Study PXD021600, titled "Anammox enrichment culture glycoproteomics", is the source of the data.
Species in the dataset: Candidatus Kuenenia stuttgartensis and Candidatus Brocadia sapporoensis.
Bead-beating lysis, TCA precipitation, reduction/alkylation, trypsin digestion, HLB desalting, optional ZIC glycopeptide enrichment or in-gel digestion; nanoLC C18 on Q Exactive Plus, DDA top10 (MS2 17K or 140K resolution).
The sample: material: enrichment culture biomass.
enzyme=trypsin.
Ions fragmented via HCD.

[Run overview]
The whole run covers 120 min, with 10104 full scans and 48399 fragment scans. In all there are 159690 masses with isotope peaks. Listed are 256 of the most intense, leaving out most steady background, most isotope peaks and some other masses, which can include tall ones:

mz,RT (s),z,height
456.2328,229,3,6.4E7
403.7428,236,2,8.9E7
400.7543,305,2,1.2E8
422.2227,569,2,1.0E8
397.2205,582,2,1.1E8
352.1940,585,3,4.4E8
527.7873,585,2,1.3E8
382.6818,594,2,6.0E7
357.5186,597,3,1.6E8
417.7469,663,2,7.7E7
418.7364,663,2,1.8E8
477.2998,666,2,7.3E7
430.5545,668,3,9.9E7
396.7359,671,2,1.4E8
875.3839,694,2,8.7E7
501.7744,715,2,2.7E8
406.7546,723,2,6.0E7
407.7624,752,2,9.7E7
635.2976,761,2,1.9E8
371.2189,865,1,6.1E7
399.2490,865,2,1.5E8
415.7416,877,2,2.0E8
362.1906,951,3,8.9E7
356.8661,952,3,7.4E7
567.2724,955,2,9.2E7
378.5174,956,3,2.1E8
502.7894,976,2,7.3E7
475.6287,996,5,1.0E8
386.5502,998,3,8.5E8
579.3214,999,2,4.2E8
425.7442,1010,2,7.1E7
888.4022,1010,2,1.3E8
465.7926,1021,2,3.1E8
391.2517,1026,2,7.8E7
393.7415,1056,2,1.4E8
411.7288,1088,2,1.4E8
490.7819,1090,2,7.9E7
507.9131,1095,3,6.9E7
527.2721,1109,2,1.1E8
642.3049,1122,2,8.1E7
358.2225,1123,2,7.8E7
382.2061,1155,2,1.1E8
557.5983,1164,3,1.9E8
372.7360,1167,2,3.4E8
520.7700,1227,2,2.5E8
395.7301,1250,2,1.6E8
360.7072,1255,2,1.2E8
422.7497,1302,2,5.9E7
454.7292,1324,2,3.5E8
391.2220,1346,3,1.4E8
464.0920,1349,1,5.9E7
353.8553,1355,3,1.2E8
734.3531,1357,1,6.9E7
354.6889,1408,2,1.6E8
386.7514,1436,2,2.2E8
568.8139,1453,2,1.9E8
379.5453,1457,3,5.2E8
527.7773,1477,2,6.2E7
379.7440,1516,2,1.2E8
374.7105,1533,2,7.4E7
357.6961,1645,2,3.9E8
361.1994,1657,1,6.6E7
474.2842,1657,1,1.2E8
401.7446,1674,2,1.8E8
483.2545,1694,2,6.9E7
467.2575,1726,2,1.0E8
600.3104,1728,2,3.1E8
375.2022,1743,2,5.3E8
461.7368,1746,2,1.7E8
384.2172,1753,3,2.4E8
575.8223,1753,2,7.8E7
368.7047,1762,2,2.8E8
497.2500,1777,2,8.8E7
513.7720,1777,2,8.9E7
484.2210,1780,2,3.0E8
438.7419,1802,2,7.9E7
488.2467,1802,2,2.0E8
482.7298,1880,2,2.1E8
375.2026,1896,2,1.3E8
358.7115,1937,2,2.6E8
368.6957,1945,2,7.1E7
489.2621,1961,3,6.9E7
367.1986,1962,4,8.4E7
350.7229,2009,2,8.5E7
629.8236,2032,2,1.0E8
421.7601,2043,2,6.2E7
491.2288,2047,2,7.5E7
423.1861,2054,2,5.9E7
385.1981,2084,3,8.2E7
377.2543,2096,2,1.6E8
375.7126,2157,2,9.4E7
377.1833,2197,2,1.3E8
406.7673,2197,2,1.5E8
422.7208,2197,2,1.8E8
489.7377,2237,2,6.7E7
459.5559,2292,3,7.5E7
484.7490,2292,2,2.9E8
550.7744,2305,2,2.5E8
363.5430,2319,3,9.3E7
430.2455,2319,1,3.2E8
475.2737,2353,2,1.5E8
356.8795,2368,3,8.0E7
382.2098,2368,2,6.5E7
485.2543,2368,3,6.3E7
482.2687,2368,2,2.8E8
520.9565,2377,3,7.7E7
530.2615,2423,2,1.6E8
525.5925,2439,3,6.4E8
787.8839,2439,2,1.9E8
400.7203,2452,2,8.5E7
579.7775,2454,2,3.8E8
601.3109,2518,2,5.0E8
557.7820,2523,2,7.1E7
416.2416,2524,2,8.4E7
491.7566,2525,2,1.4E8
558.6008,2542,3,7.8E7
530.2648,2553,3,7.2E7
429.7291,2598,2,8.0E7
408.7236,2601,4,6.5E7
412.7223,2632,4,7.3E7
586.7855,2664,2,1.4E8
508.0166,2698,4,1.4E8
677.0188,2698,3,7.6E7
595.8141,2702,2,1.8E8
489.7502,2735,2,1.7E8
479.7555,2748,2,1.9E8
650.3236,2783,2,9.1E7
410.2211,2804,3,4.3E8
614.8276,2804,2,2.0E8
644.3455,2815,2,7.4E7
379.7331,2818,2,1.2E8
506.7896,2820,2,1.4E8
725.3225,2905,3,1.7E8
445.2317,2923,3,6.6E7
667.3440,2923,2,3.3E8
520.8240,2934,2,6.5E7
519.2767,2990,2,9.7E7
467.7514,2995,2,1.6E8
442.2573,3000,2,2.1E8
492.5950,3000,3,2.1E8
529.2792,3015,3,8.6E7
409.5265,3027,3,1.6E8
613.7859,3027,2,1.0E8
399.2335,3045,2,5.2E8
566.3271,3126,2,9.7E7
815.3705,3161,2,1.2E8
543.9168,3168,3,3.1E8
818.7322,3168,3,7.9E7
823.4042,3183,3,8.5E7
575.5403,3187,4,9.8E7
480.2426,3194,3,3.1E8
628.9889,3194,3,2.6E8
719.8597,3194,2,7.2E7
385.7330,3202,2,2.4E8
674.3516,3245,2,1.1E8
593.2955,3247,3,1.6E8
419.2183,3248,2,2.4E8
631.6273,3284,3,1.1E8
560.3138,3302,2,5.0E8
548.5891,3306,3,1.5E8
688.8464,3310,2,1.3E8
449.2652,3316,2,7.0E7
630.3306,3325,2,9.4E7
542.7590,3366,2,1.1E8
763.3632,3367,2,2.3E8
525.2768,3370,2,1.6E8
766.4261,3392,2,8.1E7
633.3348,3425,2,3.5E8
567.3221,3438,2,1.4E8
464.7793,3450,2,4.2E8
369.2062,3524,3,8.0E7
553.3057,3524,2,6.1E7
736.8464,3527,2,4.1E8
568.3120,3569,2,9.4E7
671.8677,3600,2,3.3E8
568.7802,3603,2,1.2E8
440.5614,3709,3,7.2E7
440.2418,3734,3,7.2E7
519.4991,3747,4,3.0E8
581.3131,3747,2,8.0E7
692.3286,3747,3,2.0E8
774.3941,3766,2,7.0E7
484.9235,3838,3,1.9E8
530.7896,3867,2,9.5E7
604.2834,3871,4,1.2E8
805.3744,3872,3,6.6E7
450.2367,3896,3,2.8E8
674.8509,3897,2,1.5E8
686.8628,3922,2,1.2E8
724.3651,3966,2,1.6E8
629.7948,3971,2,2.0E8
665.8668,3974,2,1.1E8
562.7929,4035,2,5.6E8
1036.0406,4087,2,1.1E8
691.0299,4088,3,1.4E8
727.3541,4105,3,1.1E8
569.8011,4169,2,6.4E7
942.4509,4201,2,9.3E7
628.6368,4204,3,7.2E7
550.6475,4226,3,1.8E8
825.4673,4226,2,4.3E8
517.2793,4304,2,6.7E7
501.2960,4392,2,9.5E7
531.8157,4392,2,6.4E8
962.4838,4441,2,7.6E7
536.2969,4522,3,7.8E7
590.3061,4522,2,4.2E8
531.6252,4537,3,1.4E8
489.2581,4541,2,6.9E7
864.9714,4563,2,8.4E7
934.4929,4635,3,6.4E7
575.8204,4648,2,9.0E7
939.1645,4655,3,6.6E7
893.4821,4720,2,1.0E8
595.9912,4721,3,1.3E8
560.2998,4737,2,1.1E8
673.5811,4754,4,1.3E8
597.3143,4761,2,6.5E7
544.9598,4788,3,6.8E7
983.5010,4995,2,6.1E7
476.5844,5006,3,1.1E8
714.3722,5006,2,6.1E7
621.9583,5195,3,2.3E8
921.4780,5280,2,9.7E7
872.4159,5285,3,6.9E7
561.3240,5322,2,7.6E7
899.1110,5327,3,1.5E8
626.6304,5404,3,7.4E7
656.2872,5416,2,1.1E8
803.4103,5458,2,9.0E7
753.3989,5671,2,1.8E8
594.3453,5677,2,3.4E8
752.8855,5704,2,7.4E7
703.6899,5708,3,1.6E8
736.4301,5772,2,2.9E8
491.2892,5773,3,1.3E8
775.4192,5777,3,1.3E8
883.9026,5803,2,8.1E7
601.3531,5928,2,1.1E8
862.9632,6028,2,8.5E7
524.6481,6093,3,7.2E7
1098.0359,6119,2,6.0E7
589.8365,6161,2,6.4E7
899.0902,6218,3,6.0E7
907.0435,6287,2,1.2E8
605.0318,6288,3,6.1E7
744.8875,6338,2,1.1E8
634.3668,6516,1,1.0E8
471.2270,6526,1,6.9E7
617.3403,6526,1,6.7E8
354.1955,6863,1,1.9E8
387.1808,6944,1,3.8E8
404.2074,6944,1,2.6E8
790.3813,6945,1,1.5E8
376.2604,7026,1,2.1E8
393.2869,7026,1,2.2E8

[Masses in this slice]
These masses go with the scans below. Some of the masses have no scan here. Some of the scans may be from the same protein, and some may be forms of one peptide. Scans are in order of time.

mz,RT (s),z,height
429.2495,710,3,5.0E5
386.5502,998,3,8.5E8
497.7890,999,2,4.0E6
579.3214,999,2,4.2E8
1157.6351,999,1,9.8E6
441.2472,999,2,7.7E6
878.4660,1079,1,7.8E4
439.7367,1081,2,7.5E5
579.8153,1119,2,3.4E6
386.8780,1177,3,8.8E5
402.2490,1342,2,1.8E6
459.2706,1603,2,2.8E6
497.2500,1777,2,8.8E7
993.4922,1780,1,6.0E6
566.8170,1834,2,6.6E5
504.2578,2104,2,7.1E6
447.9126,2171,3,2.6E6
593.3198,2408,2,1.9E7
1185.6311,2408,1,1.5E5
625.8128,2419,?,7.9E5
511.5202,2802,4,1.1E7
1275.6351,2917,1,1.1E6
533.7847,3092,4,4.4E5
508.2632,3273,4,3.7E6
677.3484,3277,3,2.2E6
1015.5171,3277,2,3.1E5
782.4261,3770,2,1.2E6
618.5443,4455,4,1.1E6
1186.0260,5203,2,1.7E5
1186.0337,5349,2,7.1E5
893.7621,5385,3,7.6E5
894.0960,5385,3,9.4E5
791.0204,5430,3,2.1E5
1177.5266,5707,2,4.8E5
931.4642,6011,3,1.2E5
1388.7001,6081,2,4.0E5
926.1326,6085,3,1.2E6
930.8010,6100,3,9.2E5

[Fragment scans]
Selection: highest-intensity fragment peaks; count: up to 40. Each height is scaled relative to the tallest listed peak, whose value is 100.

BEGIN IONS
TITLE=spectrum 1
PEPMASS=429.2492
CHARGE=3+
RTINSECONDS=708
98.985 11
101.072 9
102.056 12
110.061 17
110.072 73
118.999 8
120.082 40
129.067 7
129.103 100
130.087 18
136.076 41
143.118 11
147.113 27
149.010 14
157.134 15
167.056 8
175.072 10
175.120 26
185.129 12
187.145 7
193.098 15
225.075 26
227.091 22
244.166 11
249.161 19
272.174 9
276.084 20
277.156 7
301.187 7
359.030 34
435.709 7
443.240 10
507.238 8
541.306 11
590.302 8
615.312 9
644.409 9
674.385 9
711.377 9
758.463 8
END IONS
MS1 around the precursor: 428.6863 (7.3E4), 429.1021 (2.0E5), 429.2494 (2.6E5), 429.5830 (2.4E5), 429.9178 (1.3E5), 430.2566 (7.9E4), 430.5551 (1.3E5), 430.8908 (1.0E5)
Assignments: 129.103 is y1-H2O, 110.072 is imm H, 136.076 is imm Y, 147.113 is y1, 130.087 is y1-NH3, 244.166 is y2, 711.377 is y6, 101.072 is imm Q
Proposed peptide: KYIAVTHQTPK
Confidence: toss-up, 55%
Could also be: none

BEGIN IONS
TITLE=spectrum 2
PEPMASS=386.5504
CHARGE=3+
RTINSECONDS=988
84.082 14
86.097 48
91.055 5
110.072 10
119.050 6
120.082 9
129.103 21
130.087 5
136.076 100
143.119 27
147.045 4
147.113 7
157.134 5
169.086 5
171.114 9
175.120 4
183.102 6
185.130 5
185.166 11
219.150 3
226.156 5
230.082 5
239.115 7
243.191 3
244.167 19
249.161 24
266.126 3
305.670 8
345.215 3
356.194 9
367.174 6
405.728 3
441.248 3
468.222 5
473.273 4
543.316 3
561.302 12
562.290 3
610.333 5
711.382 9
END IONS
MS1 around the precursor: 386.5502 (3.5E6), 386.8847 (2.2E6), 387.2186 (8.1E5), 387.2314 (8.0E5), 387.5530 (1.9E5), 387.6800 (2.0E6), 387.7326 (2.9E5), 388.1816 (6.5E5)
Assignments: 136.076 is imm Y, 86.097 is imm L/I, 143.119 is internal-AV-CO, 249.161 is a2, 129.103 is y1-H2O, 244.167 is y2, 84.082 is imm K-NH3, 110.072 is imm H, 711.382 is y6, 356.194 is y6++, 171.114 is internal-AV, 305.670 is y5++, 147.113 is y1, 239.115 is internal-TH, 367.174 is internal-THQ, 185.130 is internal-IA, 610.333 is y5, 468.222 is internal-THQT, 226.156 is y2-H2O, 157.134 is internal-IA-CO, 130.087 is y1-NH3, 473.273 is y4, 345.215 is y3, 441.248 is y8++, 266.126 is internal-HQ, 405.728 is y7++
Proposed peptide: YIAVTHQTPK
Confidence: near certain, 99%
Could also be: none

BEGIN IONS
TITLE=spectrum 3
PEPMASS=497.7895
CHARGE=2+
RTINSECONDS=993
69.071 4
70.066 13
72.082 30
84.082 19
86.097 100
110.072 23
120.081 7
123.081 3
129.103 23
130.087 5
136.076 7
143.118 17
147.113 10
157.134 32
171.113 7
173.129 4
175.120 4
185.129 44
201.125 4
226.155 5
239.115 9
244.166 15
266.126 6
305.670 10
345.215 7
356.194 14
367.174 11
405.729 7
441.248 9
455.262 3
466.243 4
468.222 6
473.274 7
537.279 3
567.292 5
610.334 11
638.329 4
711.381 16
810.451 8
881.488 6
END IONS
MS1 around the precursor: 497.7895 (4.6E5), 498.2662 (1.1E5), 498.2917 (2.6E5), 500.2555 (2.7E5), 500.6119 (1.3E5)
Against scan 2, this peptide measures about 163.06 Da lighter. The two peak together, so the shorter may have broken off the longer in the ion source. Shared peaks include scan 2's y3, y4, y5, y5++, y6, y6++, y7++ and y8++.
Assignments: 86.097 is imm L/I, 185.129 is b2, 157.134 is a2, 72.082 is imm V, 110.072 is imm H, 129.103 is y1-H2O, 84.082 is imm K-NH3, 143.118 is internal-AV-CO, 711.381 is y6, 244.166 is y2, 356.194 is y6++, 70.066 is imm P, 610.334 is y5, 367.174 is internal-THQ, 147.113 is y1, 305.670 is y5++, 239.115 is internal-TH, 441.248 is y8++, 810.451 is y7, 171.113 is internal-AV, 473.274 is y4, 345.215 is y3, 405.729 is y7++, 468.222 is internal-THQT, 881.488 is y8, 266.126 is internal-HQ, 226.155 is y2-H2O, 130.087 is y1-NH3, 201.125 is internal-VT, 173.129 is internal-VT-CO, 466.243 is internal-VTHQ, 455.262 is y4-H2O
Proposed peptide: IAVTHQTPK
Confidence: near certain, 99%
Could also be: none

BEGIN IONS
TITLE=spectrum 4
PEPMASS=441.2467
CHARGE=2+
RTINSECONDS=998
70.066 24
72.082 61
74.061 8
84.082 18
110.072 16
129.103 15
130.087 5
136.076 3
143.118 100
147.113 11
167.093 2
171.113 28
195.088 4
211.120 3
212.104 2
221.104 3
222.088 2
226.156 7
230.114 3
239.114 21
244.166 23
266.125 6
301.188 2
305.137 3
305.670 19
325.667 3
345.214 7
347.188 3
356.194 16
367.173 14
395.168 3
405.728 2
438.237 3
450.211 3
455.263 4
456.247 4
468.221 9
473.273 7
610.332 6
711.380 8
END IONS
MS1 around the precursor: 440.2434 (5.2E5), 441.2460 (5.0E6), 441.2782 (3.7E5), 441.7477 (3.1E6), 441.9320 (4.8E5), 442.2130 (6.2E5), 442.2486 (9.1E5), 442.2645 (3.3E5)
Against scan 3, this peptide measures about 113.09 Da lighter. The two peak together, so the shorter may have broken off the longer in the ion source. The peaks in common include that scan's y2, y3, y4, y5, y5++, y6, y6++ and y7++.
Assignments: 143.118 is a2, 72.082 is imm V, 171.113 is b2, 70.066 is imm P, 244.166 is y2, 239.114 is internal-TH, 305.670 is y5++, 84.082 is imm K-NH3, 110.072 is imm H, 356.194 is y6++, 129.103 is y1-H2O, 367.173 is internal-THQ, 147.113 is y1, 468.221 is internal-THQT, 74.061 is imm T, 711.380 is y6, 345.214 is y3, 226.156 is y2-H2O, 473.273 is y4, 266.125 is internal-HQ, 610.332 is y5, 130.087 is y1-NH3, 455.263 is y4-H2O, 456.247 is y4-NH3, 347.188 is y6-H2O++, 211.120 is internal-TH-CO, 230.114 is internal-QT, 221.104 is internal-TH-H2O, 405.728 is y7++, 212.104 is internal-QT-H2O
Proposed peptide: AVTHQTPK
Confidence: near certain, 99%
Could also be: none

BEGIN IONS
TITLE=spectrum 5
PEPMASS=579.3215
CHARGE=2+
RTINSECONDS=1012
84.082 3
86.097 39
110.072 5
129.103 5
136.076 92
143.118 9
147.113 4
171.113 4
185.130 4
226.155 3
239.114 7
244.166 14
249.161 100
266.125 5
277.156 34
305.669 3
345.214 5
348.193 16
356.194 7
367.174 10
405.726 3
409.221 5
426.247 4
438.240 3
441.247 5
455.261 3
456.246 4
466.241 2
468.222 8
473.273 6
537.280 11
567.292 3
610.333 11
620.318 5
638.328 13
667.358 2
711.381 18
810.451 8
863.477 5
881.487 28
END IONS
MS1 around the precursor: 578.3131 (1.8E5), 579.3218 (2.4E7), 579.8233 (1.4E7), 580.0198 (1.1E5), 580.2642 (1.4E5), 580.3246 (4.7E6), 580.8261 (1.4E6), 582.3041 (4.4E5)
Same neutral mass as scan 2, in a different charge state and at about the same time. Recurring here: that scan's y3, y4, y5, y5++, y6, y6++, y7++ and y8++.
Assignments: 249.161 is a2, 136.076 is imm Y, 86.097 is imm L/I, 277.156 is b2, 881.487 is y8, 711.381 is y6, 348.193 is b3, 244.166 is y2, 610.333 is y5, 367.174 is internal-THQ, 143.118 is internal-AV-CO, 468.222 is internal-THQT, 810.451 is y7, 239.114 is internal-TH, 356.194 is y6++, 473.273 is y4, 441.247 is y8++, 266.125 is internal-HQ, 110.072 is imm H, 345.214 is y3, 129.103 is y1-H2O, 409.221 is internal-AVTH, 863.477 is y8-H2O, 171.113 is internal-AV, 185.130 is internal-IA, 147.113 is y1, 456.246 is y4-NH3, 455.261 is y4-H2O, 84.082 is imm K-NH3, 226.155 is y2-H2O, 405.726 is y7++, 305.669 is y5++, 667.358 is b6-H2O, 466.241 is internal-VTHQ
Proposed peptide: YIAVTHQTPK
Confidence: near certain, 99%
Could also be: none

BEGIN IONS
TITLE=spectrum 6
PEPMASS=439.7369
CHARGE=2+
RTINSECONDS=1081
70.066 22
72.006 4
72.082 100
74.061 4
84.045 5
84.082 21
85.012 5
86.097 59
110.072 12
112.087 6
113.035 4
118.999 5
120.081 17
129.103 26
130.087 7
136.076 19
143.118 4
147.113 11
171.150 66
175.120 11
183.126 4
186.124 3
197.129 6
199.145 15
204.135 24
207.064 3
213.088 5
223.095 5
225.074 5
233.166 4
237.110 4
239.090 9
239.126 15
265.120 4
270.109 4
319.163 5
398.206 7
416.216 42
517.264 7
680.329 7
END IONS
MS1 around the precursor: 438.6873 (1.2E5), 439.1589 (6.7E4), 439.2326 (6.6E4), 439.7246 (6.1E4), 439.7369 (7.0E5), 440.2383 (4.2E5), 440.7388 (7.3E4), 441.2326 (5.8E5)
Assignments: 72.082 is imm V, 171.150 is a2, 416.216 is y4, 129.103 is y1-H2O, 204.135 is y2, 70.066 is imm P, 84.082 is imm K-NH3, 136.076 is imm Y, 199.145 is b2, 147.113 is y1, 680.329 is y6, 130.087 is y1-NH3, 398.206 is y4-H2O, 517.264 is y5, 319.163 is y3, 213.088 is internal-PD, 270.109 is internal-PDG, 265.120 is internal-YT, 74.061 is imm T, 186.124 is y2-H2O
Proposed peptide: VVYTPDGK
Confidence: near certain, 99%
Could also be: none

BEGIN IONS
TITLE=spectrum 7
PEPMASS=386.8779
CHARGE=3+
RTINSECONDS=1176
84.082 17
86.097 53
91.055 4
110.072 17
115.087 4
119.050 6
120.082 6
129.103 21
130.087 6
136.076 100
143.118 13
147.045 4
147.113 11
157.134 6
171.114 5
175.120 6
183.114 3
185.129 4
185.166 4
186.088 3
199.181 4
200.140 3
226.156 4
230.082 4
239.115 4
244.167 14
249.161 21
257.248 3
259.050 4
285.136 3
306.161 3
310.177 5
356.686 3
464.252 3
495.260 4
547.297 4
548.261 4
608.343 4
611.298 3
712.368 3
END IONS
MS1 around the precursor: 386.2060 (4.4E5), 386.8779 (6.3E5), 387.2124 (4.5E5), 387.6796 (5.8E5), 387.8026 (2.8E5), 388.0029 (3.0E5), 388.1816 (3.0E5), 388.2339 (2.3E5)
Relative to scan 2, the neutral mass is about 0.98 Da heavier. The peaks in common include that scan's y1 and y2. Shifted by that mass, divided by the ion's charge: scan 2's y5++ to 306.161, y6 to 712.368, y6++ to 356.686.
Assignments: 136.076 is imm Y, 86.097 is imm L/I, 249.161 is a2, 129.103 is y1-H2O, 84.082 is imm K-NH3, 110.072 is imm H, 244.167 is y2, 143.118 is internal-AV-CO, 147.113 is y1, 130.087 is y1-NH3, 157.134 is internal-IA-CO, 171.114 is internal-AV, 185.129 is internal-IA, 226.156 is y2-H2O, 239.115 is internal-TH, 356.686 is y6++, 712.368 is y6, 306.161 is y5++
Proposed peptide: YIAVTHQ(deam)TPK
Confidence: toss-up, 55%
Could also be: none

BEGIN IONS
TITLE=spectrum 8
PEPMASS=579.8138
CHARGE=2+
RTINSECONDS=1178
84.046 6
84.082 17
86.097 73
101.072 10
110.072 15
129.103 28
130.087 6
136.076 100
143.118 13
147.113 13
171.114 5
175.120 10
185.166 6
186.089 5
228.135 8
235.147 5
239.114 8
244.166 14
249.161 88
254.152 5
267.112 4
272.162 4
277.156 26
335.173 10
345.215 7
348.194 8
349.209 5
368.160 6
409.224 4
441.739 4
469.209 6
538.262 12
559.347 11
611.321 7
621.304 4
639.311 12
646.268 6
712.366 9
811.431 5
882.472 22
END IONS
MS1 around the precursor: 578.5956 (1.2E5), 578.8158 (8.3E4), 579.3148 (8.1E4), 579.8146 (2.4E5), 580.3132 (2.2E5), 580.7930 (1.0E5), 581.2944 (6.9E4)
Compared with scan 2, this peptide measures about 0.98 Da heavier. Shared peaks include scan 2's y1, y2 and y3. Moved by the same mass, divided by the ion's charge: scan 2's y5 to 611.321, y6 to 712.366, y8++ to 441.739.
Assignments: 136.076 is imm Y, 249.161 is a2, 86.097 is imm L/I, 129.103 is y1-H2O, 277.156 is b2, 882.472 is y8, 84.082 is imm K-NH3, 110.072 is imm H, 244.166 is y2, 147.113 is y1, 143.118 is internal-AV-CO, 712.366 is y6, 348.194 is b3, 239.114 is internal-TH, 345.215 is y3, 611.321 is y5, 469.209 is internal-THQ(deam)T, 368.160 is internal-THQ(deam), 130.087 is y1-NH3, 171.114 is internal-AV, 254.152 is internal-AVT-H2O, 811.431 is y7, 267.112 is internal-HQ(deam), 272.162 is internal-AVT, 409.224 is internal-AVTH, 441.739 is y8++
Proposed peptide: YIAVTHQ(deam)TPK
Confidence: near certain, 98%
Could also be: none

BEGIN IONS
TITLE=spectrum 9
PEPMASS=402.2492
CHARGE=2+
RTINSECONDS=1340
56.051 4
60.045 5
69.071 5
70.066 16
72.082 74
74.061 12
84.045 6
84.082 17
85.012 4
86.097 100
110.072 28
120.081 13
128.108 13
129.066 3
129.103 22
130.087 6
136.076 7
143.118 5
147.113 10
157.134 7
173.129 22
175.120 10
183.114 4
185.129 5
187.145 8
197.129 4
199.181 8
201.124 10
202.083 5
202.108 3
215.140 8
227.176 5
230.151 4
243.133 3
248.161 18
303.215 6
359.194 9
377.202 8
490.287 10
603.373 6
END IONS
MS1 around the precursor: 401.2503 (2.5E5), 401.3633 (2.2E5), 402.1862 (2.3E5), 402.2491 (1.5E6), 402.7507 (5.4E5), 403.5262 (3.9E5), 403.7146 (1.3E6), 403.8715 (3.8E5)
Assignments: 86.097 is imm L/I, 72.082 is imm V, 129.103 is y1-H2O, 173.129 is a2, 248.161 is y2, 84.082 is imm K-NH3, 74.061 is imm T, 490.287 is y4, 147.113 is y1, 201.124 is b2, 359.194 is y3-H2O, 199.181 is internal-II-CO, 215.140 is internal-TI, 187.145 is internal-TI-CO, 377.202 is y3, 130.087 is y1-NH3, 84.045 is imm E-H2O, 603.373 is y5, 227.176 is internal-II, 183.114 is b2-H2O, 197.129 is internal-TI-H2O, 230.151 is y2-H2O, 243.133 is internal-IE
Proposed peptide: VTIIETK
Confidence: near certain, 99%
Could also be: none

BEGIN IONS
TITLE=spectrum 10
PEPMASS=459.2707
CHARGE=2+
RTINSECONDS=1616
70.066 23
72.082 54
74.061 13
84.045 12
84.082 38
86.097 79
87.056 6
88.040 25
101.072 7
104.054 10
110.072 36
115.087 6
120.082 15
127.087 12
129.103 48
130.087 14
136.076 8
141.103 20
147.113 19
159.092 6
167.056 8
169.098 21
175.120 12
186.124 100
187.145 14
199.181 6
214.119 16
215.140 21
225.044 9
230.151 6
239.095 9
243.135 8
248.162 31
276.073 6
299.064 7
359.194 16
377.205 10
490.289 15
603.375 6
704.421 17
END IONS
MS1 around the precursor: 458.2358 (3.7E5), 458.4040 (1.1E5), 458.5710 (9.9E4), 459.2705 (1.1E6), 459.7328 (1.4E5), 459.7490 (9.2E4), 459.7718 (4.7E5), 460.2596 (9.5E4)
Against scan 9, the neutral mass is about 114.04 Da heavier. Shared peaks include scan 9's y1, y2, y3, y4 and y5.
Assignments: 186.124 is a2, 86.097 is imm L/I, 72.082 is imm V, 129.103 is y1-H2O, 84.082 is imm K-NH3, 248.162 is y2, 215.140 is internal-TI, 147.113 is y1, 704.421 is y6, 359.194 is y3-H2O, 214.119 is b2, 490.289 is y4, 130.087 is y1-NH3, 187.145 is internal-TI-CO, 74.061 is imm T, 84.045 is imm E-H2O, 377.205 is y3, 243.135 is internal-IE, 230.151 is y2-H2O, 87.056 is a1, 603.375 is y5
Proposed peptide: NVTIIETK
Confidence: near certain, 99%
Could also be: none

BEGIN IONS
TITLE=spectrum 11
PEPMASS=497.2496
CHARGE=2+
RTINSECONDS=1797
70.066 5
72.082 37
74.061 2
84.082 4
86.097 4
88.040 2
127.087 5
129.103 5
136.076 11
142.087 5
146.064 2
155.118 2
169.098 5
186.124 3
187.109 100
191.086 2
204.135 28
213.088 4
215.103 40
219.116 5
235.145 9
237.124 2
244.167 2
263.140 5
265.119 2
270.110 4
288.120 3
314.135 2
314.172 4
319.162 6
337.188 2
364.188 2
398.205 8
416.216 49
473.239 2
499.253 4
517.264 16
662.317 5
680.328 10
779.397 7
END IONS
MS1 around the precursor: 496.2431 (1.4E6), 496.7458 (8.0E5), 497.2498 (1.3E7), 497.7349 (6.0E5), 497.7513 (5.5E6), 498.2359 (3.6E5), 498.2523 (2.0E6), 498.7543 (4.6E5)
Against scan 6, this peptide measures about 115.03 Da heavier. Shared peaks include that scan's y2, y3, y4, y5 and y6. Moved by the same mass: scan 6's b2 to 314.172 (b3 here).
Assignments: 187.109 is a2, 416.216 is y4, 215.103 is b2, 72.082 is imm V, 204.135 is y2, 517.264 is y5, 136.076 is imm Y, 680.328 is y6, 235.145 is internal-VY-CO, 398.205 is y4-H2O, 779.397 is y7, 319.162 is y3, 129.103 is y1-H2O, 70.066 is imm P, 263.140 is internal-VY, 662.317 is y6-H2O, 270.110 is internal-PDG, 314.172 is b3, 213.088 is internal-PD, 84.082 is imm K-NH3, 499.253 is y5-H2O, 186.124 is y2-H2O, 265.119 is internal-YT, 88.040 is a1, 314.135 is internal-TPD, 237.124 is internal-YT-CO, 364.188 is internal-VYT, 74.061 is imm T
Proposed peptide: DVVYTPDGK
Confidence: near certain, 99%
Could also be: none

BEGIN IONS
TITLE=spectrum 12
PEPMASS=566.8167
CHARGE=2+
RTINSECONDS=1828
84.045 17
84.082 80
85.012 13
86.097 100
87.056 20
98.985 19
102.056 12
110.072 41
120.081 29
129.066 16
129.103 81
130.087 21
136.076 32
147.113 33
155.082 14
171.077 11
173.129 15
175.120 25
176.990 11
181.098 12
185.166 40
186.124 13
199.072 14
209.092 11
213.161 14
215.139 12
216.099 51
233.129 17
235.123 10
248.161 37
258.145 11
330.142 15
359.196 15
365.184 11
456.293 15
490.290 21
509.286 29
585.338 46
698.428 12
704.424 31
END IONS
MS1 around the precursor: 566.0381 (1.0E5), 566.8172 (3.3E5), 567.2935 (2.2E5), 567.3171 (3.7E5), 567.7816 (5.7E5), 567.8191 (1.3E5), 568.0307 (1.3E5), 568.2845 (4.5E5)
Compared with scan 10, this peptide measures about 215.09 Da heavier. Recurring here: scan 10's y1, y2, y4 and y6.
Assignments: 86.097 is imm L/I, 129.103 is y1-H2O, 84.082 is imm K-NH3, 216.099 is b2, 248.161 is y2, 147.113 is y1, 704.424 is y6, 130.087 is y1-NH3, 490.290 is y4, 87.056 is imm N, 84.045 is imm E-H2O, 330.142 is b3, 359.196 is y3-H2O, 199.072 is b2-NH3, 102.056 is imm E
Proposed peptide: TNNVTIIETK
Confidence: near certain, 99%
Could also be: none

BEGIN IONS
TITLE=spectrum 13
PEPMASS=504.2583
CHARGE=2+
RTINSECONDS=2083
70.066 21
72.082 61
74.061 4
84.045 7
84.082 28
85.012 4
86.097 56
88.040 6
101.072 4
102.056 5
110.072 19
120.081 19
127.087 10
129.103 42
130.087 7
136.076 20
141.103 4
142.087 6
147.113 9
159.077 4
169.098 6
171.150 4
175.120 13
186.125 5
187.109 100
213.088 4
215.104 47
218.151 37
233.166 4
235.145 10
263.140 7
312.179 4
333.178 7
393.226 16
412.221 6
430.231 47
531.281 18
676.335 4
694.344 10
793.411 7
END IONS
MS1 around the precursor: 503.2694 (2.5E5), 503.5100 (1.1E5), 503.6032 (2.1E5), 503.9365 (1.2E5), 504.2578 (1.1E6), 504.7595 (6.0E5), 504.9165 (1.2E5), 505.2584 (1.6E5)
Assignments: none
Proposed peptide: unidentified

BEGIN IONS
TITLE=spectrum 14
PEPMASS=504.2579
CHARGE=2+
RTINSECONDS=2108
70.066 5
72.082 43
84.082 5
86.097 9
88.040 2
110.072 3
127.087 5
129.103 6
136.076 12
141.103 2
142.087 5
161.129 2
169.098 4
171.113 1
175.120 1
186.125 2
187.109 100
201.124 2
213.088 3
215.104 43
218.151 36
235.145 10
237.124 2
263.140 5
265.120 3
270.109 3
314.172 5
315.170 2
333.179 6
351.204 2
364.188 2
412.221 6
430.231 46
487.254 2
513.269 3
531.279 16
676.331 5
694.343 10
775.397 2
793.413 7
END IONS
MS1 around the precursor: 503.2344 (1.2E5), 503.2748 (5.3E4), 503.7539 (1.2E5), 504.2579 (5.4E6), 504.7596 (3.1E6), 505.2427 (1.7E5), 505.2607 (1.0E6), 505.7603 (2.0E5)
Assignments: none
Proposed peptide: not identified

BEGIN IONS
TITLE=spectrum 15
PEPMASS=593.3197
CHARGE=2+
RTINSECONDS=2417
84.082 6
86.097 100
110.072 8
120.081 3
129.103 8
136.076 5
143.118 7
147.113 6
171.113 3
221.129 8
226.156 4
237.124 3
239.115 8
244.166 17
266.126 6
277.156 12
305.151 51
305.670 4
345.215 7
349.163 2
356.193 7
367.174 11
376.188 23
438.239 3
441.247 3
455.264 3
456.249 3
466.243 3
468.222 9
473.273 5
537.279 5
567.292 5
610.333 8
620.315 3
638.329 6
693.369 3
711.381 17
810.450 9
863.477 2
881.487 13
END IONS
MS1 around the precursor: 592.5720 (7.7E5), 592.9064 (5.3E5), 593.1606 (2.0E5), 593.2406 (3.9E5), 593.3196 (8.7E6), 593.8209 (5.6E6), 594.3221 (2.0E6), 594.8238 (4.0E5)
Compared with scan 2, this peptide measures about 28.00 Da heavier. Recurring here: scan 2's y2, y3, y4, y5, y5++, y6, y6++ and y8++.
Assignments: 86.097 is imm L/I, 305.151 is b2, 376.188 is b3, 711.381 is y6, 244.166 is y2, 881.487 is y8, 277.156 is a2, 367.174 is internal-THQ, 810.450 is y7, 468.222 is internal-THQT, 110.072 is imm H, 129.103 is y1-H2O, 239.115 is internal-TH, 610.333 is y5, 356.193 is y6++, 143.118 is internal-AV-CO, 345.215 is y3, 147.113 is y1, 84.082 is imm K-NH3, 266.126 is internal-HQ, 473.273 is y4, 136.076 is imm Y, 226.156 is y2-H2O, 305.670 is y5++, 171.113 is internal-AV, 441.247 is y8++, 466.243 is internal-VTHQ, 693.369 is y6-H2O, 456.249 is y4-NH3, 455.264 is y4-H2O, 863.477 is y8-H2O, 349.163 is internal-THQ-H2O
Proposed peptide: (fo)-YIAVTHQTPK
Confidence: very likely, 85%
Could also be: none

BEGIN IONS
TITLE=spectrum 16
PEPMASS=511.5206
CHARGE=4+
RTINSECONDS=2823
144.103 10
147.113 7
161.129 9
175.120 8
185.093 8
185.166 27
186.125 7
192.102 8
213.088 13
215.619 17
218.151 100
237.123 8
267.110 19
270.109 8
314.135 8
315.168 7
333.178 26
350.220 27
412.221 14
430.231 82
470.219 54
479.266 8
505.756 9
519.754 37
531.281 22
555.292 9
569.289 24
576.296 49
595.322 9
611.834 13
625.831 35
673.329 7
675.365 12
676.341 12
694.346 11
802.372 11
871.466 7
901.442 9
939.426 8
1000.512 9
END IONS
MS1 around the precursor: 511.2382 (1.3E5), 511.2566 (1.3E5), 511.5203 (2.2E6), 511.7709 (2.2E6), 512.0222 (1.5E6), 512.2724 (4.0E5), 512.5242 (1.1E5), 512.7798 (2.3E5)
Assignments: none
Proposed peptide: no confident match

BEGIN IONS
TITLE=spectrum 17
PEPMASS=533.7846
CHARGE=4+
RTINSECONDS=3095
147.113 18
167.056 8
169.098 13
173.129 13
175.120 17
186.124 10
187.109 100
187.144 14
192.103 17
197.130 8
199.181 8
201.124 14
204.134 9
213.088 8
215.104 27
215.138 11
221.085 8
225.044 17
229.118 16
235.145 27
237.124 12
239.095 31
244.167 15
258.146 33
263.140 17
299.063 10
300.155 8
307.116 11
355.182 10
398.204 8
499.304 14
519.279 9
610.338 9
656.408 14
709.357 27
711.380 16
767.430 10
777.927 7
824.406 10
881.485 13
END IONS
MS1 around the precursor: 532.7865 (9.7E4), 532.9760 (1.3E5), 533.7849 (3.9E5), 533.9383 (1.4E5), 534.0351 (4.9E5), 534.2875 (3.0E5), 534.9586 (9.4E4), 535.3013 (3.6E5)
Against scan 2, this peptide measures about 974.48 Da heavier. The peaks in common include that scan's y1, y2, y5 and y6.
Assignments: 187.109 is a2, 215.104 is b2, 147.113 is y1, 711.380 is y6, 244.167 is y2, 881.485 is y8, 610.338 is y5, 398.204 is internal-PDGK, 777.927 is y14++
Proposed peptide: DVVYTPDGKYIAVTHQTPK
Confidence: very likely, 90%
Could also be: none

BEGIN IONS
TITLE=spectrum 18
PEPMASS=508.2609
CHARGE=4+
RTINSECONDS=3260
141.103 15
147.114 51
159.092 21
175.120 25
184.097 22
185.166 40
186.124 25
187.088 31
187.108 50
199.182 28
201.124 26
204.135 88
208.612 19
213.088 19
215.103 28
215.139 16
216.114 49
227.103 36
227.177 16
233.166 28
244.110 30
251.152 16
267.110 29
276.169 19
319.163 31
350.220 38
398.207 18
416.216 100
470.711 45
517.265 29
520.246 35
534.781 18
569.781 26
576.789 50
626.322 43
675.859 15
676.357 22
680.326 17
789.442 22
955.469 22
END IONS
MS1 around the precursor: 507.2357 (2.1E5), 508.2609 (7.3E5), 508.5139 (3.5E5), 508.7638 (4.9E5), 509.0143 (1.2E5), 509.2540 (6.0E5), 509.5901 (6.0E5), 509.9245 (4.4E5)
Against scan 11, this peptide measures about 1036.53 Da heavier. Shared peaks include that scan's y2, y3, y4, y5 and y6.
Assignments: 416.216 is y4, 204.135 is y2, 147.114 is y1, 187.108 is y2-NH3, 576.789 is b10++, 626.322 is b11++, 185.166 is a2, 350.220 is b3, 319.163 is y3, 267.110 is internal-HE, 517.265 is y5, 215.103 is internal-DV, 186.124 is y2-H2O, 676.357 is b12++ isotope, 213.088 is internal-PD, 208.612 is y4++, 398.207 is y4-H2O, 680.326 is y6, 251.152 is internal-IH, 675.859 is b12++
Proposed peptide: VIHESSN(deam)LRDVVYTPDGK
Confidence: very likely, 85%
Could also be: none

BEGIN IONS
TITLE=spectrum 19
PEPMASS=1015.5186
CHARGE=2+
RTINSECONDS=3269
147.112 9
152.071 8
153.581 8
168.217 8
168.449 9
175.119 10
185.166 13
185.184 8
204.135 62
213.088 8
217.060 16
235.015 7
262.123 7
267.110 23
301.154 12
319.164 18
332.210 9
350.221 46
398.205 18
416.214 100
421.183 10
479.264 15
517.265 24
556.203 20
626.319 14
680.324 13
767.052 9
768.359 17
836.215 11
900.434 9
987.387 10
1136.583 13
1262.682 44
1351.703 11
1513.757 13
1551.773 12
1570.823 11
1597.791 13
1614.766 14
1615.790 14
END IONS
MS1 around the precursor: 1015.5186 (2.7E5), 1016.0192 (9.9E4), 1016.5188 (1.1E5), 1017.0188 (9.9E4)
Same neutral mass as scan 18, at another charge and at about the same time. The peaks in common include scan 18's b3, b11++, y1, y2, y3, y4, y5 and y6.
Assignments: 416.214 is y4, 204.135 is y2, 350.221 is b3, 1262.682 is y11, 517.265 is y5, 267.110 is internal-HE, 398.205 is y4-H2O, 319.164 is y3, 768.359 is b7, 479.264 is b4, 626.319 is b11++, 1513.757 is b13, 680.324 is y6, 1597.791 is b14-NH3, 185.166 is a2, 1551.773 is y14, 301.154 is y3-H2O, 900.434 is y16-H2O++, 147.112 is y1, 332.210 is b3-H2O, 213.088 is internal-PD
Proposed peptide: VIHESSN(deam)LRDVVYTPDGK
Confidence: near certain, 99%
Could also be: none

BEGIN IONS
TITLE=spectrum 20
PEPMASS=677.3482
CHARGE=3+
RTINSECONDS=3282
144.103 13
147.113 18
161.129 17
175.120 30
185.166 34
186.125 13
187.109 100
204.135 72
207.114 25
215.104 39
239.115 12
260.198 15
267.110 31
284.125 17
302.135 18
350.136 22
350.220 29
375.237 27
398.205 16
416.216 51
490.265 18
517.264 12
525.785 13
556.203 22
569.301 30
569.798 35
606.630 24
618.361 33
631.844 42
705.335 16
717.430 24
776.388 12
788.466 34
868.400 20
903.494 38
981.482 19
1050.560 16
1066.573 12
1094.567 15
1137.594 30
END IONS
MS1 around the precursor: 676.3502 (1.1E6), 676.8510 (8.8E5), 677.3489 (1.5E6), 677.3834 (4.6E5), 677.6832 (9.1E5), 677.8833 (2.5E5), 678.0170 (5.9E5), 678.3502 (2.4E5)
Same neutral mass as scan 19, in a different charge state and at about the same time. Recurring here: scan 19's b3, y1, y2, y4 and y5.
Assignments: 187.109 is y2-NH3, 204.135 is y2, 416.216 is y4, 631.844 is y11++, 185.166 is a2, 350.220 is b3, 606.630 is y16+++, 147.113 is y1, 302.135 is y3-NH3, 398.205 is y4-H2O, 186.125 is y2-H2O, 517.264 is y5, 776.388 is y14++
Proposed peptide: VIHESSN(deam)LRDVVYTPDGK
Confidence: very likely, 90%
Could also be: none

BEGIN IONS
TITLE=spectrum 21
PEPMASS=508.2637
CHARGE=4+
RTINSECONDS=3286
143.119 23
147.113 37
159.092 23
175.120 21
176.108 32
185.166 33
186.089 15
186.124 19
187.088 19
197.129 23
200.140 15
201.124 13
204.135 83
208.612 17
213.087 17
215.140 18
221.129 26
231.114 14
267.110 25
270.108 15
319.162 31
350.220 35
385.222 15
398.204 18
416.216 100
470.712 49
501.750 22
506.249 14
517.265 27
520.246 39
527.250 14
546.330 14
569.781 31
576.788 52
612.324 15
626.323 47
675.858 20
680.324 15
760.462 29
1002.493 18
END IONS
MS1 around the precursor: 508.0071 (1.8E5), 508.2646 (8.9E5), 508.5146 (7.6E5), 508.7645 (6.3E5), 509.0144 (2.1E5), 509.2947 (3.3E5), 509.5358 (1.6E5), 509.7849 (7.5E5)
The same neutral mass as scan 20, in a different charge state and at about the same time. The peaks in common include that scan's b3, y1, y2, y4 and y5.
Assignments: 416.216 is y4, 204.135 is y2, 576.788 is b10++, 626.323 is b11++, 147.113 is y1, 350.220 is b3, 185.166 is a2, 319.162 is y3, 517.265 is y5, 267.110 is internal-HE, 675.858 is b12++, 186.124 is y2-H2O, 398.204 is y4-H2O, 213.087 is internal-PD, 208.612 is y4++, 680.324 is y6, 385.222 is internal-N(deam)LR, 270.108 is internal-PDG
Proposed peptide: VIHESSN(deam)LRDVVYTPDGK
Confidence: very likely, 85%
Could also be: none

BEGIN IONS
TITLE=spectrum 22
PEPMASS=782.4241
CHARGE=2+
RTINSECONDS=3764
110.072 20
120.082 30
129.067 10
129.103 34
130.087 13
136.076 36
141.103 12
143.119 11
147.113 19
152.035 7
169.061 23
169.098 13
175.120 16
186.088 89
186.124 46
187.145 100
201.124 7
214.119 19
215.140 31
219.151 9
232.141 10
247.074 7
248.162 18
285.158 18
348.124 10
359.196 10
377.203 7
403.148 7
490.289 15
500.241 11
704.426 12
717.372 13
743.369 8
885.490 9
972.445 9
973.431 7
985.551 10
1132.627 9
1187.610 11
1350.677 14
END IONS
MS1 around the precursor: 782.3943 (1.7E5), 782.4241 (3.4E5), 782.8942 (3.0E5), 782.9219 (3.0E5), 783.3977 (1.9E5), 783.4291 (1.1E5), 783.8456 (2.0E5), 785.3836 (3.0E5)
Relative to scan 12, this peptide measures about 431.21 Da heavier. Recurring here: scan 12's y1, y2, y4 and y6.
Assignments: 186.088 is b2, 129.103 is y1-H2O, 120.082 is imm F, 169.061 is b2-NH3, 147.113 is y1, 248.162 is y2, 285.158 is b3, 490.289 is y4, 130.087 is y1-NH3, 704.426 is y6, 359.196 is y3-H2O, 1132.627 is y10, 377.203 is y3
Proposed peptide: GQVFTNNVTIIETK
Confidence: near certain, 99%
Could also be: none

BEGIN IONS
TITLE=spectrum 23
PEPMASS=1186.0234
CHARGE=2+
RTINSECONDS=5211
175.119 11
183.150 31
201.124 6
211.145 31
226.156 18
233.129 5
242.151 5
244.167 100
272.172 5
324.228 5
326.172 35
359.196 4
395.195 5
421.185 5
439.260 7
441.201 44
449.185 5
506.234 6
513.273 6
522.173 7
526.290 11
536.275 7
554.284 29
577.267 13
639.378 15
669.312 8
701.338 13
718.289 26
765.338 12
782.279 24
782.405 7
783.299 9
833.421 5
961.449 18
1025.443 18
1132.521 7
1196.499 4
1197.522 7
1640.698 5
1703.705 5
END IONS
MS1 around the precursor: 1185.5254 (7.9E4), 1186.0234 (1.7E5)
Assignments: 244.167 is y2, 441.201 is internal-PLDD, 326.172 is internal-PLD, 183.150 is a2, 211.145 is b2, 554.284 is b5, 226.156 is y2-H2O, 1025.443 is y9, 961.449 is y9-CH4SO, 577.267 is y5, 765.338 is y7, 526.290 is a5, 669.312 is internal-PLDDLN(deam), 439.260 is b4, 536.275 is b5-H2O, 1132.521 is y11-CH4SO, 782.405 is b7, 506.234 is y4, 513.273 is y5-CH4SO, 449.185 is internal-PYGM, 324.228 is b3, 1196.499 is y11, 359.196 is y3
Proposed peptide: LPLDDLN(deam)NYDGNPYGMAM(ox)DPK at M+1
Confidence: likely, 75%
Could also be: LPLDDLNN(deam)YDGNPYGMAM(ox)DPK at M+1 - long shot, 15%

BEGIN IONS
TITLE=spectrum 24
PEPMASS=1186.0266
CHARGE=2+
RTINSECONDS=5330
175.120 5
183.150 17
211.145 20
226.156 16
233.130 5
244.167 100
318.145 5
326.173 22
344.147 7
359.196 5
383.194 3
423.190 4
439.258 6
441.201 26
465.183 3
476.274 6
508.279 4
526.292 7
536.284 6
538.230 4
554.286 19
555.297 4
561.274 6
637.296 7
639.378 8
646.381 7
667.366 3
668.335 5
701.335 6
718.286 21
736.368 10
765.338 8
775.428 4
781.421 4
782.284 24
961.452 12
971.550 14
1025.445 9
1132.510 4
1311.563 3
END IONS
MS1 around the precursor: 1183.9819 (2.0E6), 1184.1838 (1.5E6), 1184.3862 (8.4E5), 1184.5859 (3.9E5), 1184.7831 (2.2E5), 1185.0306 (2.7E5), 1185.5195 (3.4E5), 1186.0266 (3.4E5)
Assignments: 244.167 is y2, 441.201 is internal-PLDD, 326.173 is internal-PLD, 211.145 is b2, 554.286 is b5, 183.150 is a2, 226.156 is y2-H2O, 961.452 is y9-CH4SO, 1025.445 is y9, 639.378 is a6, 765.338 is y7, 526.292 is a5, 344.147 is internal-LDD, 439.258 is b4, 561.274 is y5, 701.335 is y7-CH4SO, 536.284 is b5-H2O, 318.145 is internal-PYG, 359.196 is y3, 781.421 is b7, 1132.510 is y11-CH4SO, 465.183 is internal-PYGM(ox), 667.366 is b6, 1311.563 is y12
Proposed peptide: LPLDDLNN(deam)YDGNPYGM(ox)AMDPK at M+1
Confidence: toss-up, 45%
Could also be: LPLDDLN(deam)NYDGNPYGM(ox)AMDPK at M+1 - long shot, 20%; LPLDDLNNYDGNPYGM(ox)AMDPK at M+2 - long shot, 15%; LPLDDLNNYDGN(deam)PYGM(ox)AMDPK at M+1 - long shot, 10%

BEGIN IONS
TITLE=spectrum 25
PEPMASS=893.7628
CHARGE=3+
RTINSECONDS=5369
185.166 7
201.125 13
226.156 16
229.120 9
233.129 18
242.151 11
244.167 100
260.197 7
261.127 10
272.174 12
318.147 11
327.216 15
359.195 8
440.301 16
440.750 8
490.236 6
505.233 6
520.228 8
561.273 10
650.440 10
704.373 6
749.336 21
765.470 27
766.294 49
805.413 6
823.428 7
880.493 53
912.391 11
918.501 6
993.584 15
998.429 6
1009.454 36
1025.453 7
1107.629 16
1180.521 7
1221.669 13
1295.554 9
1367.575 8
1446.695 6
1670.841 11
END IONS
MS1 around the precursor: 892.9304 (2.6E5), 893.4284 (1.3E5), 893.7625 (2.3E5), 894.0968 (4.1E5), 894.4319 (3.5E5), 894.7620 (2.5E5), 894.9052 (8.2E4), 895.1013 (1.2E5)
Assignments: 244.167 is y2, 880.493 is b8, 1009.454 is y9, 765.470 is b7, 749.336 is y7, 233.129 is internal-PY-CO, 226.156 is y2-H2O, 440.301 is b4, 1107.629 is b10, 993.584 is b9, 327.216 is b3, 201.125 is internal-LD-CO, 1221.669 is b11, 912.391 is y8, 1670.841 is b15, 318.147 is internal-PYG, 650.440 is b6, 561.273 is y5, 261.127 is internal-PY, 1295.554 is y12, 229.120 is internal-LD, 359.195 is y3, 520.228 is internal-PYGMA, 440.750 is b8++, 1180.521 is y11, 490.236 is y4, 505.233 is y9++
Proposed peptide: VARLPLDDLNNYDGNPYGMAMDPK
Confidence: near certain, 99%
Could also be: none

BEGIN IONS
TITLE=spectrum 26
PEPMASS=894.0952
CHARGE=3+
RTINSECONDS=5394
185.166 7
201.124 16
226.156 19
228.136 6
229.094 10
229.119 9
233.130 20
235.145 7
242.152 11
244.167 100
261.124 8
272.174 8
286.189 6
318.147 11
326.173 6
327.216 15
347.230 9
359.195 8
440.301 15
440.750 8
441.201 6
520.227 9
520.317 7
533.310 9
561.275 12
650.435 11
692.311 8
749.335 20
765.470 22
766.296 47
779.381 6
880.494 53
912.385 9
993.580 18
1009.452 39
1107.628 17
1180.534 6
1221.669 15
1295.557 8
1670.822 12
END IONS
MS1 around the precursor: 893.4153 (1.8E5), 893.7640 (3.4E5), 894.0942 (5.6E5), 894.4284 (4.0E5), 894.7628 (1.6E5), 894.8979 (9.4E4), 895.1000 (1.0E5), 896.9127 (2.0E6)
Assignments: 244.167 is y2, 880.494 is b8, 1009.452 is y9, 765.470 is b7, 233.130 is internal-PY-CO, 749.335 is y7, 226.156 is y2-H2O, 993.580 is b9, 1107.628 is b10, 201.124 is internal-LD-CO, 440.301 is b4, 327.216 is b3, 1221.669 is b11, 1670.822 is b15, 561.275 is y5, 650.435 is b6, 318.147 is internal-PYG, 229.094 is internal-NN, 520.227 is internal-PYGMA, 229.119 is internal-LD, 692.311 is y6, 1295.557 is y12, 261.124 is internal-PY, 359.195 is y3, 440.750 is b8++, 326.173 is internal-PLD, 1180.534 is y11, 441.201 is internal-PLDD, 228.136 is internal-LN
Proposed peptide: VARLPLDDLNNYDGNPYGMAMDPK at M+1
Confidence: near certain, 99%
Could also be: none

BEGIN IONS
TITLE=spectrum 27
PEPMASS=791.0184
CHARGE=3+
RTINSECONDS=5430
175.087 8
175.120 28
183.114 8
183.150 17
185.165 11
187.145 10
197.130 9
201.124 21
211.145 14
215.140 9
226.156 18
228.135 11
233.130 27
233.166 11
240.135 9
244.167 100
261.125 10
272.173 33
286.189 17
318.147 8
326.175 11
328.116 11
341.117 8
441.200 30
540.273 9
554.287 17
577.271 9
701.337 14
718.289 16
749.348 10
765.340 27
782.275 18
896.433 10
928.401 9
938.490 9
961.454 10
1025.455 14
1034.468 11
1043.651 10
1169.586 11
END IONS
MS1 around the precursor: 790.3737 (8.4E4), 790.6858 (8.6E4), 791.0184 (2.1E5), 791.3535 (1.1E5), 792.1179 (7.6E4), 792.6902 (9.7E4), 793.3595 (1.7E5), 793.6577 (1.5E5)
Assignments: 244.167 is y2, 441.200 is internal-PLDD, 765.340 is y7, 226.156 is y2-H2O, 183.150 is a2, 554.287 is b5, 701.337 is y7-CH4SO, 211.145 is b2, 1025.455 is y9, 326.175 is internal-PLD, 896.433 is b8, 961.454 is y9-CH4SO, 577.271 is y5, 928.401 is y8, 318.147 is internal-PYG
Proposed peptide: LPLDDLNN(deam)YDGNPYGMAM(ox)DPK at M+1
Confidence: toss-up, 50%
Could also be: LPLDDLN(deam)NYDGNPYGMAM(ox)DPK at M+1 - long shot, 35%; LPLDDLNNYDGN(deam)PYGMAM(ox)DPK at M+1 - long shot, 5%

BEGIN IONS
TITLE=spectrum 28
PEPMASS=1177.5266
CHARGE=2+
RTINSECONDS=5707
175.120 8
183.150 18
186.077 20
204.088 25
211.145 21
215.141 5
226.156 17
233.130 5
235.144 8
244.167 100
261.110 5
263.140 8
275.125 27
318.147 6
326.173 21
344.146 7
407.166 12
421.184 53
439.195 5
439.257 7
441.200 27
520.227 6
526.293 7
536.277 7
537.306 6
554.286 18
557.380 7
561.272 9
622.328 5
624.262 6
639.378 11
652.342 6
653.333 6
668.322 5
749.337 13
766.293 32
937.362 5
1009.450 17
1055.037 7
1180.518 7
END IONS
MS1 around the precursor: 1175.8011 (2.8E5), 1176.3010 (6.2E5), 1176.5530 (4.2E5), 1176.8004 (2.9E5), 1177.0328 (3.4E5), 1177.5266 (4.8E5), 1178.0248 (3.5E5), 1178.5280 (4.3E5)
Assignments: 244.167 is y2, 441.200 is internal-PLDD, 211.145 is b2, 326.173 is internal-PLD, 183.150 is a2, 554.286 is b5, 226.156 is y2-H2O, 1009.450 is y9, 749.337 is y7, 561.272 is y5, 439.257 is b4, 344.146 is internal-LDD, 526.293 is a5, 536.277 is b5-H2O, 1180.518 is y11, 520.227 is internal-PYGMA, 318.147 is internal-PYG
Proposed peptide: LPLDDLN(deam)NYDGNPYGMAMDPK
Confidence: toss-up, 45%
Could also be: LPLDDLNN(deam)YDGNPYGMAMDPK - long shot, 35%; LPLDDLNNYDGNPYGMAMDPK at M+1 - long shot, 5%

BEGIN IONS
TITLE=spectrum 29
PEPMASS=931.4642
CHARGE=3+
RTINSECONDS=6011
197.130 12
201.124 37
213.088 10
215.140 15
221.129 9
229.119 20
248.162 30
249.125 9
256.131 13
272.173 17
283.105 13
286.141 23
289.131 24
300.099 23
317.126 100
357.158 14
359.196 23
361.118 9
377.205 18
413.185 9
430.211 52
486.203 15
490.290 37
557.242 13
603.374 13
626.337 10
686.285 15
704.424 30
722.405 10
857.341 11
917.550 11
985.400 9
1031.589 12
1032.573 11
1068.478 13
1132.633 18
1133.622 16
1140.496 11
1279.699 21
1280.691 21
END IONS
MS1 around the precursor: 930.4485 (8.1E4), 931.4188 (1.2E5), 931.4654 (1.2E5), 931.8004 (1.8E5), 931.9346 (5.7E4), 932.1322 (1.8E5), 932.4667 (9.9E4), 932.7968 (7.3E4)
Assignments: 317.126 is b2, 430.211 is b3, 490.290 is y4, 201.124 is internal-VT, 248.162 is y2, 704.424 is y6, 289.131 is a2, 359.196 is y3-H2O, 300.099 is b2-NH3, 1279.699 is y11, 377.205 is y3, 1132.633 is y10, 486.203 is internal-PVC(cam)E, 686.285 is internal-PVC(cam)EAE, 215.140 is internal-TI, 557.242 is internal-PVC(cam)EA, 603.374 is y5, 1031.589 is y9, 197.130 is internal-PV, 626.337 is b5, 413.185 is b3-NH3, 249.125 is internal-FT, 361.118 is internal-C(cam)EA, 221.129 is internal-FT-CO
Proposed peptide: NW(ox)LPVC(cam)EAENGQVFTNNVTIIETK
Confidence: toss-up, 40%
Could also be: none

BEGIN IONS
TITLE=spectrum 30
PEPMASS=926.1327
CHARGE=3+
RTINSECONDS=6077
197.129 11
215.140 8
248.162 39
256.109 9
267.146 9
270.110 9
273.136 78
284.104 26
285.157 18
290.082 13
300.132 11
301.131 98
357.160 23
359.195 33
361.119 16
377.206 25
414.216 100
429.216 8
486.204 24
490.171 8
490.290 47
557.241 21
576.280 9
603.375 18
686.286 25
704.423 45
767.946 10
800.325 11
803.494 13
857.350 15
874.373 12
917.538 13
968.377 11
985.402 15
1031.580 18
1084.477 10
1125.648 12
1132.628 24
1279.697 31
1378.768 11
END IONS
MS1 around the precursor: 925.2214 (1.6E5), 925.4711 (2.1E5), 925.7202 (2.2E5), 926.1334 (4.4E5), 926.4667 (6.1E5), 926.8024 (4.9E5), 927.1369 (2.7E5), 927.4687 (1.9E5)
Compared with scan 22, this peptide measures about 1212.54 Da heavier. Shared peaks include that scan's y2, y3, y4, y6 and y10.
Assignments: 414.216 is b3, 301.131 is b2, 273.136 is a2, 490.290 is y4, 704.423 is y6, 248.162 is y2, 359.195 is y3-H2O, 1279.697 is y11, 284.104 is b2-NH3, 686.286 is internal-PVC(cam)EAE, 377.206 is y3, 486.204 is internal-PVC(cam)E, 1132.628 is y10, 357.160 is internal-PVC(cam), 557.241 is internal-PVC(cam)EA, 285.157 is internal-GQV, 603.375 is y5, 1031.580 is y9, 361.119 is internal-C(cam)EA, 290.082 is internal-C(cam)E, 917.538 is y8, 803.494 is y7, 197.129 is internal-PV, 1378.768 is y12, 300.132 is internal-NGQ, 215.140 is internal-TI
Proposed peptide: NWLPVC(cam)EAENGQVFTNNVTIIETK
Confidence: near certain, 99%
Could also be: none

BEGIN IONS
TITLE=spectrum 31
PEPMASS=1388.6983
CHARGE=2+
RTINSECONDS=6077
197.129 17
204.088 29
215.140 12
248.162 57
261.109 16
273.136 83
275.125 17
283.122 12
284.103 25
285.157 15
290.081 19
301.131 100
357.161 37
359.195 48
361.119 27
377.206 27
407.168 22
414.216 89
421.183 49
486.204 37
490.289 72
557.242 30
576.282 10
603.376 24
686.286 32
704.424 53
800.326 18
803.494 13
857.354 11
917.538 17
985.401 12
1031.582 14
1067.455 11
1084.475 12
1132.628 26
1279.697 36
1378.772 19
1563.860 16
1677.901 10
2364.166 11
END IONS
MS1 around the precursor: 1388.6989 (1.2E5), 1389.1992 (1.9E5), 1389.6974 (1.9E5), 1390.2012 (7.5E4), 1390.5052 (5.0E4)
The same neutral mass as scan 30, at another charge and at about the same time. Recurring here: that scan's y5, y6, y7, y8, y9, y10, y11 and y12.
Assignments: 301.131 is b2, 414.216 is b3, 273.136 is a2, 490.289 is y4, 248.162 is y2, 704.424 is y6, 359.195 is y3-H2O, 357.161 is internal-PVC(cam), 486.204 is internal-PVC(cam)E, 1279.697 is y11, 686.286 is internal-PVC(cam)EAE, 557.242 is internal-PVC(cam)EA, 361.119 is internal-C(cam)EA, 377.206 is y3, 1132.628 is y10, 284.103 is b2-NH3, 603.376 is y5, 1378.772 is y12, 290.081 is internal-C(cam)E, 197.129 is internal-PV, 917.538 is y8, 1563.860 is y14, 285.157 is internal-GQV, 1031.582 is y9, 803.494 is y7, 283.122 is b2-H2O, 215.140 is internal-TI, 1677.901 is y15
Proposed peptide: NWLPVC(cam)EAENGQVFTNNVTIIETK
Confidence: very likely, 90%
Could also be: none

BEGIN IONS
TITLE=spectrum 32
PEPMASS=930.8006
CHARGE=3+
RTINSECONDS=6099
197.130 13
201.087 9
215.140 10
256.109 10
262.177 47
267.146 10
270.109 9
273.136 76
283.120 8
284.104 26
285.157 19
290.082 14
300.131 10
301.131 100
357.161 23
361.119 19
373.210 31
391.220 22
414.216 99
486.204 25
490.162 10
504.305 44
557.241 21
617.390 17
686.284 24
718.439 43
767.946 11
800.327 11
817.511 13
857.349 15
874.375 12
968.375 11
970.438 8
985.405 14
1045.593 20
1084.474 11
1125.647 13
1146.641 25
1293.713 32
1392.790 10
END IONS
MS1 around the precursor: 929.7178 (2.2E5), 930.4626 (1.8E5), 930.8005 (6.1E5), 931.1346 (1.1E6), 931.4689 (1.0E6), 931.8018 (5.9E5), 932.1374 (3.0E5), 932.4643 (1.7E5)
Assignments: 301.131 is b2, 414.216 is b3, 273.136 is a2, 262.177 is y2, 504.305 is y4, 718.439 is y6, 1293.713 is y11, 373.210 is y3-H2O, 284.104 is b2-NH3, 486.204 is internal-PVC(cam)E, 1146.641 is y10, 686.284 is internal-PVC(cam)EAE, 357.161 is internal-PVC(cam), 391.220 is y3, 557.241 is internal-PVC(cam)EA, 1045.593 is y9, 285.157 is internal-GQV, 361.119 is internal-C(cam)EA, 617.390 is y5, 290.082 is internal-C(cam)E, 817.511 is y7, 197.130 is internal-PV, 300.131 is internal-NGQ, 1392.790 is y12, 490.162 is internal-C(cam)EAE, 215.140 is internal-TI, 201.087 is internal-EA, 283.120 is b2-H2O
Proposed peptide: NWLPVC(cam)EAENGQVFTNNVTIIETK(me)
Confidence: toss-up, 45%
Could also be: NWLPVC(cam)EAENGQVFTNNVTIIE(me)TK - long shot, 25%

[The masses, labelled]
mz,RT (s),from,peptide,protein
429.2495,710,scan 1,KYIAVTHQTPK (uncertain),"kuste2859, if the peptide is right"
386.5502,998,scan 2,YIAVTHQTPK,kuste2859
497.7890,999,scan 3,IAVTHQTPK,kuste2859
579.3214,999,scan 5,YIAVTHQTPK,kuste2859
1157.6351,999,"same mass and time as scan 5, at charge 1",YIAVTHQTPK,kuste2859
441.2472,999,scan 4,AVTHQTPK,kuste2859
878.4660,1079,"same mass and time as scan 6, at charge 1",VVYTPDGK,kuste2859
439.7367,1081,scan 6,VVYTPDGK,kuste2859
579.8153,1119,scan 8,YIAVTHQ(deam)TPK,kuste2859
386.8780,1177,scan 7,YIAVTHQ(deam)TPK (uncertain),"kuste2859, if the peptide is right"
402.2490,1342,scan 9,VTIIETK,kuste2859
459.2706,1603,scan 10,NVTIIETK,kuste2859
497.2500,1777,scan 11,DVVYTPDGK,kuste2859
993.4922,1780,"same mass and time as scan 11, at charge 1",DVVYTPDGK,kuste2859
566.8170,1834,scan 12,TNNVTIIETK,kuste2859
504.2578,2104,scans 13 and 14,no label,-
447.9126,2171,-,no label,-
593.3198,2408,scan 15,(fo)-YIAVTHQTPK,kuste2859
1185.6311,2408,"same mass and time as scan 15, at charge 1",(fo)-YIAVTHQTPK,kuste2859
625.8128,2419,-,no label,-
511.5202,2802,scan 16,no label,-
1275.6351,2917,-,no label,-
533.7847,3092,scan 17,DVVYTPDGKYIAVTHQTPK,kuste2859
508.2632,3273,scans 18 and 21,VIHESSN(deam)LRDVVYTPDGK,kuste2859
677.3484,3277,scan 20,VIHESSN(deam)LRDVVYTPDGK,kuste2859
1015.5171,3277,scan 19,VIHESSN(deam)LRDVVYTPDGK,kuste2859
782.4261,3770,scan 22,GQVFTNNVTIIETK,kuste2859
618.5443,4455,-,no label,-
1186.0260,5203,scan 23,LPLDDLN(deam)NYDGNPYGMAM(ox)DPK at M+1 (uncertain),kuste2859
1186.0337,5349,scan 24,LPLDDLNN(deam)YDGNPYGM(ox)AMDPK at M+1 (uncertain),kuste2859
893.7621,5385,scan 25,VARLPLDDLNNYDGNPYGMAMDPK,kuste2859
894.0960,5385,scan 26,VARLPLDDLNNYDGNPYGMAMDPK at M+1,kuste2859
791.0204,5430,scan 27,LPLDDLNN(deam)YDGNPYGMAM(ox)DPK at M+1 (uncertain),kuste2859
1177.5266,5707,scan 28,LPLDDLN(deam)NYDGNPYGMAMDPK (modification uncertain),kuste2859
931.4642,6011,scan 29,NW(ox)LPVC(cam)EAENGQVFTNNVTIIETK (only a guess),"kuste2859, if the peptide is right"
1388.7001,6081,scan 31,NWLPVC(cam)EAENGQVFTNNVTIIETK,kuste2859
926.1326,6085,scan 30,NWLPVC(cam)EAENGQVFTNNVTIIETK,kuste2859
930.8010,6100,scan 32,NWLPVC(cam)EAENGQVFTNNVTIIETK(me) (only a guess),"kuste2859, if the peptide is right"

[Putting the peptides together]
- Scans 2, 3, 4, 5, 6, 8, 9, 10, 11, 12, 15, 17, 18, 19, 20, 21, 22, 23, 24, 25, 26, 27, 28, 30 and 31: 14 peptides of Hydrazine synthase subunit beta (kuste2859, Q1Q0T4, Kuenenia stuttgartiensis). These scans cover residues 219-270 and 275-298 of its 386 residues. Scans 1, 7, 29 and 32 may belong here too.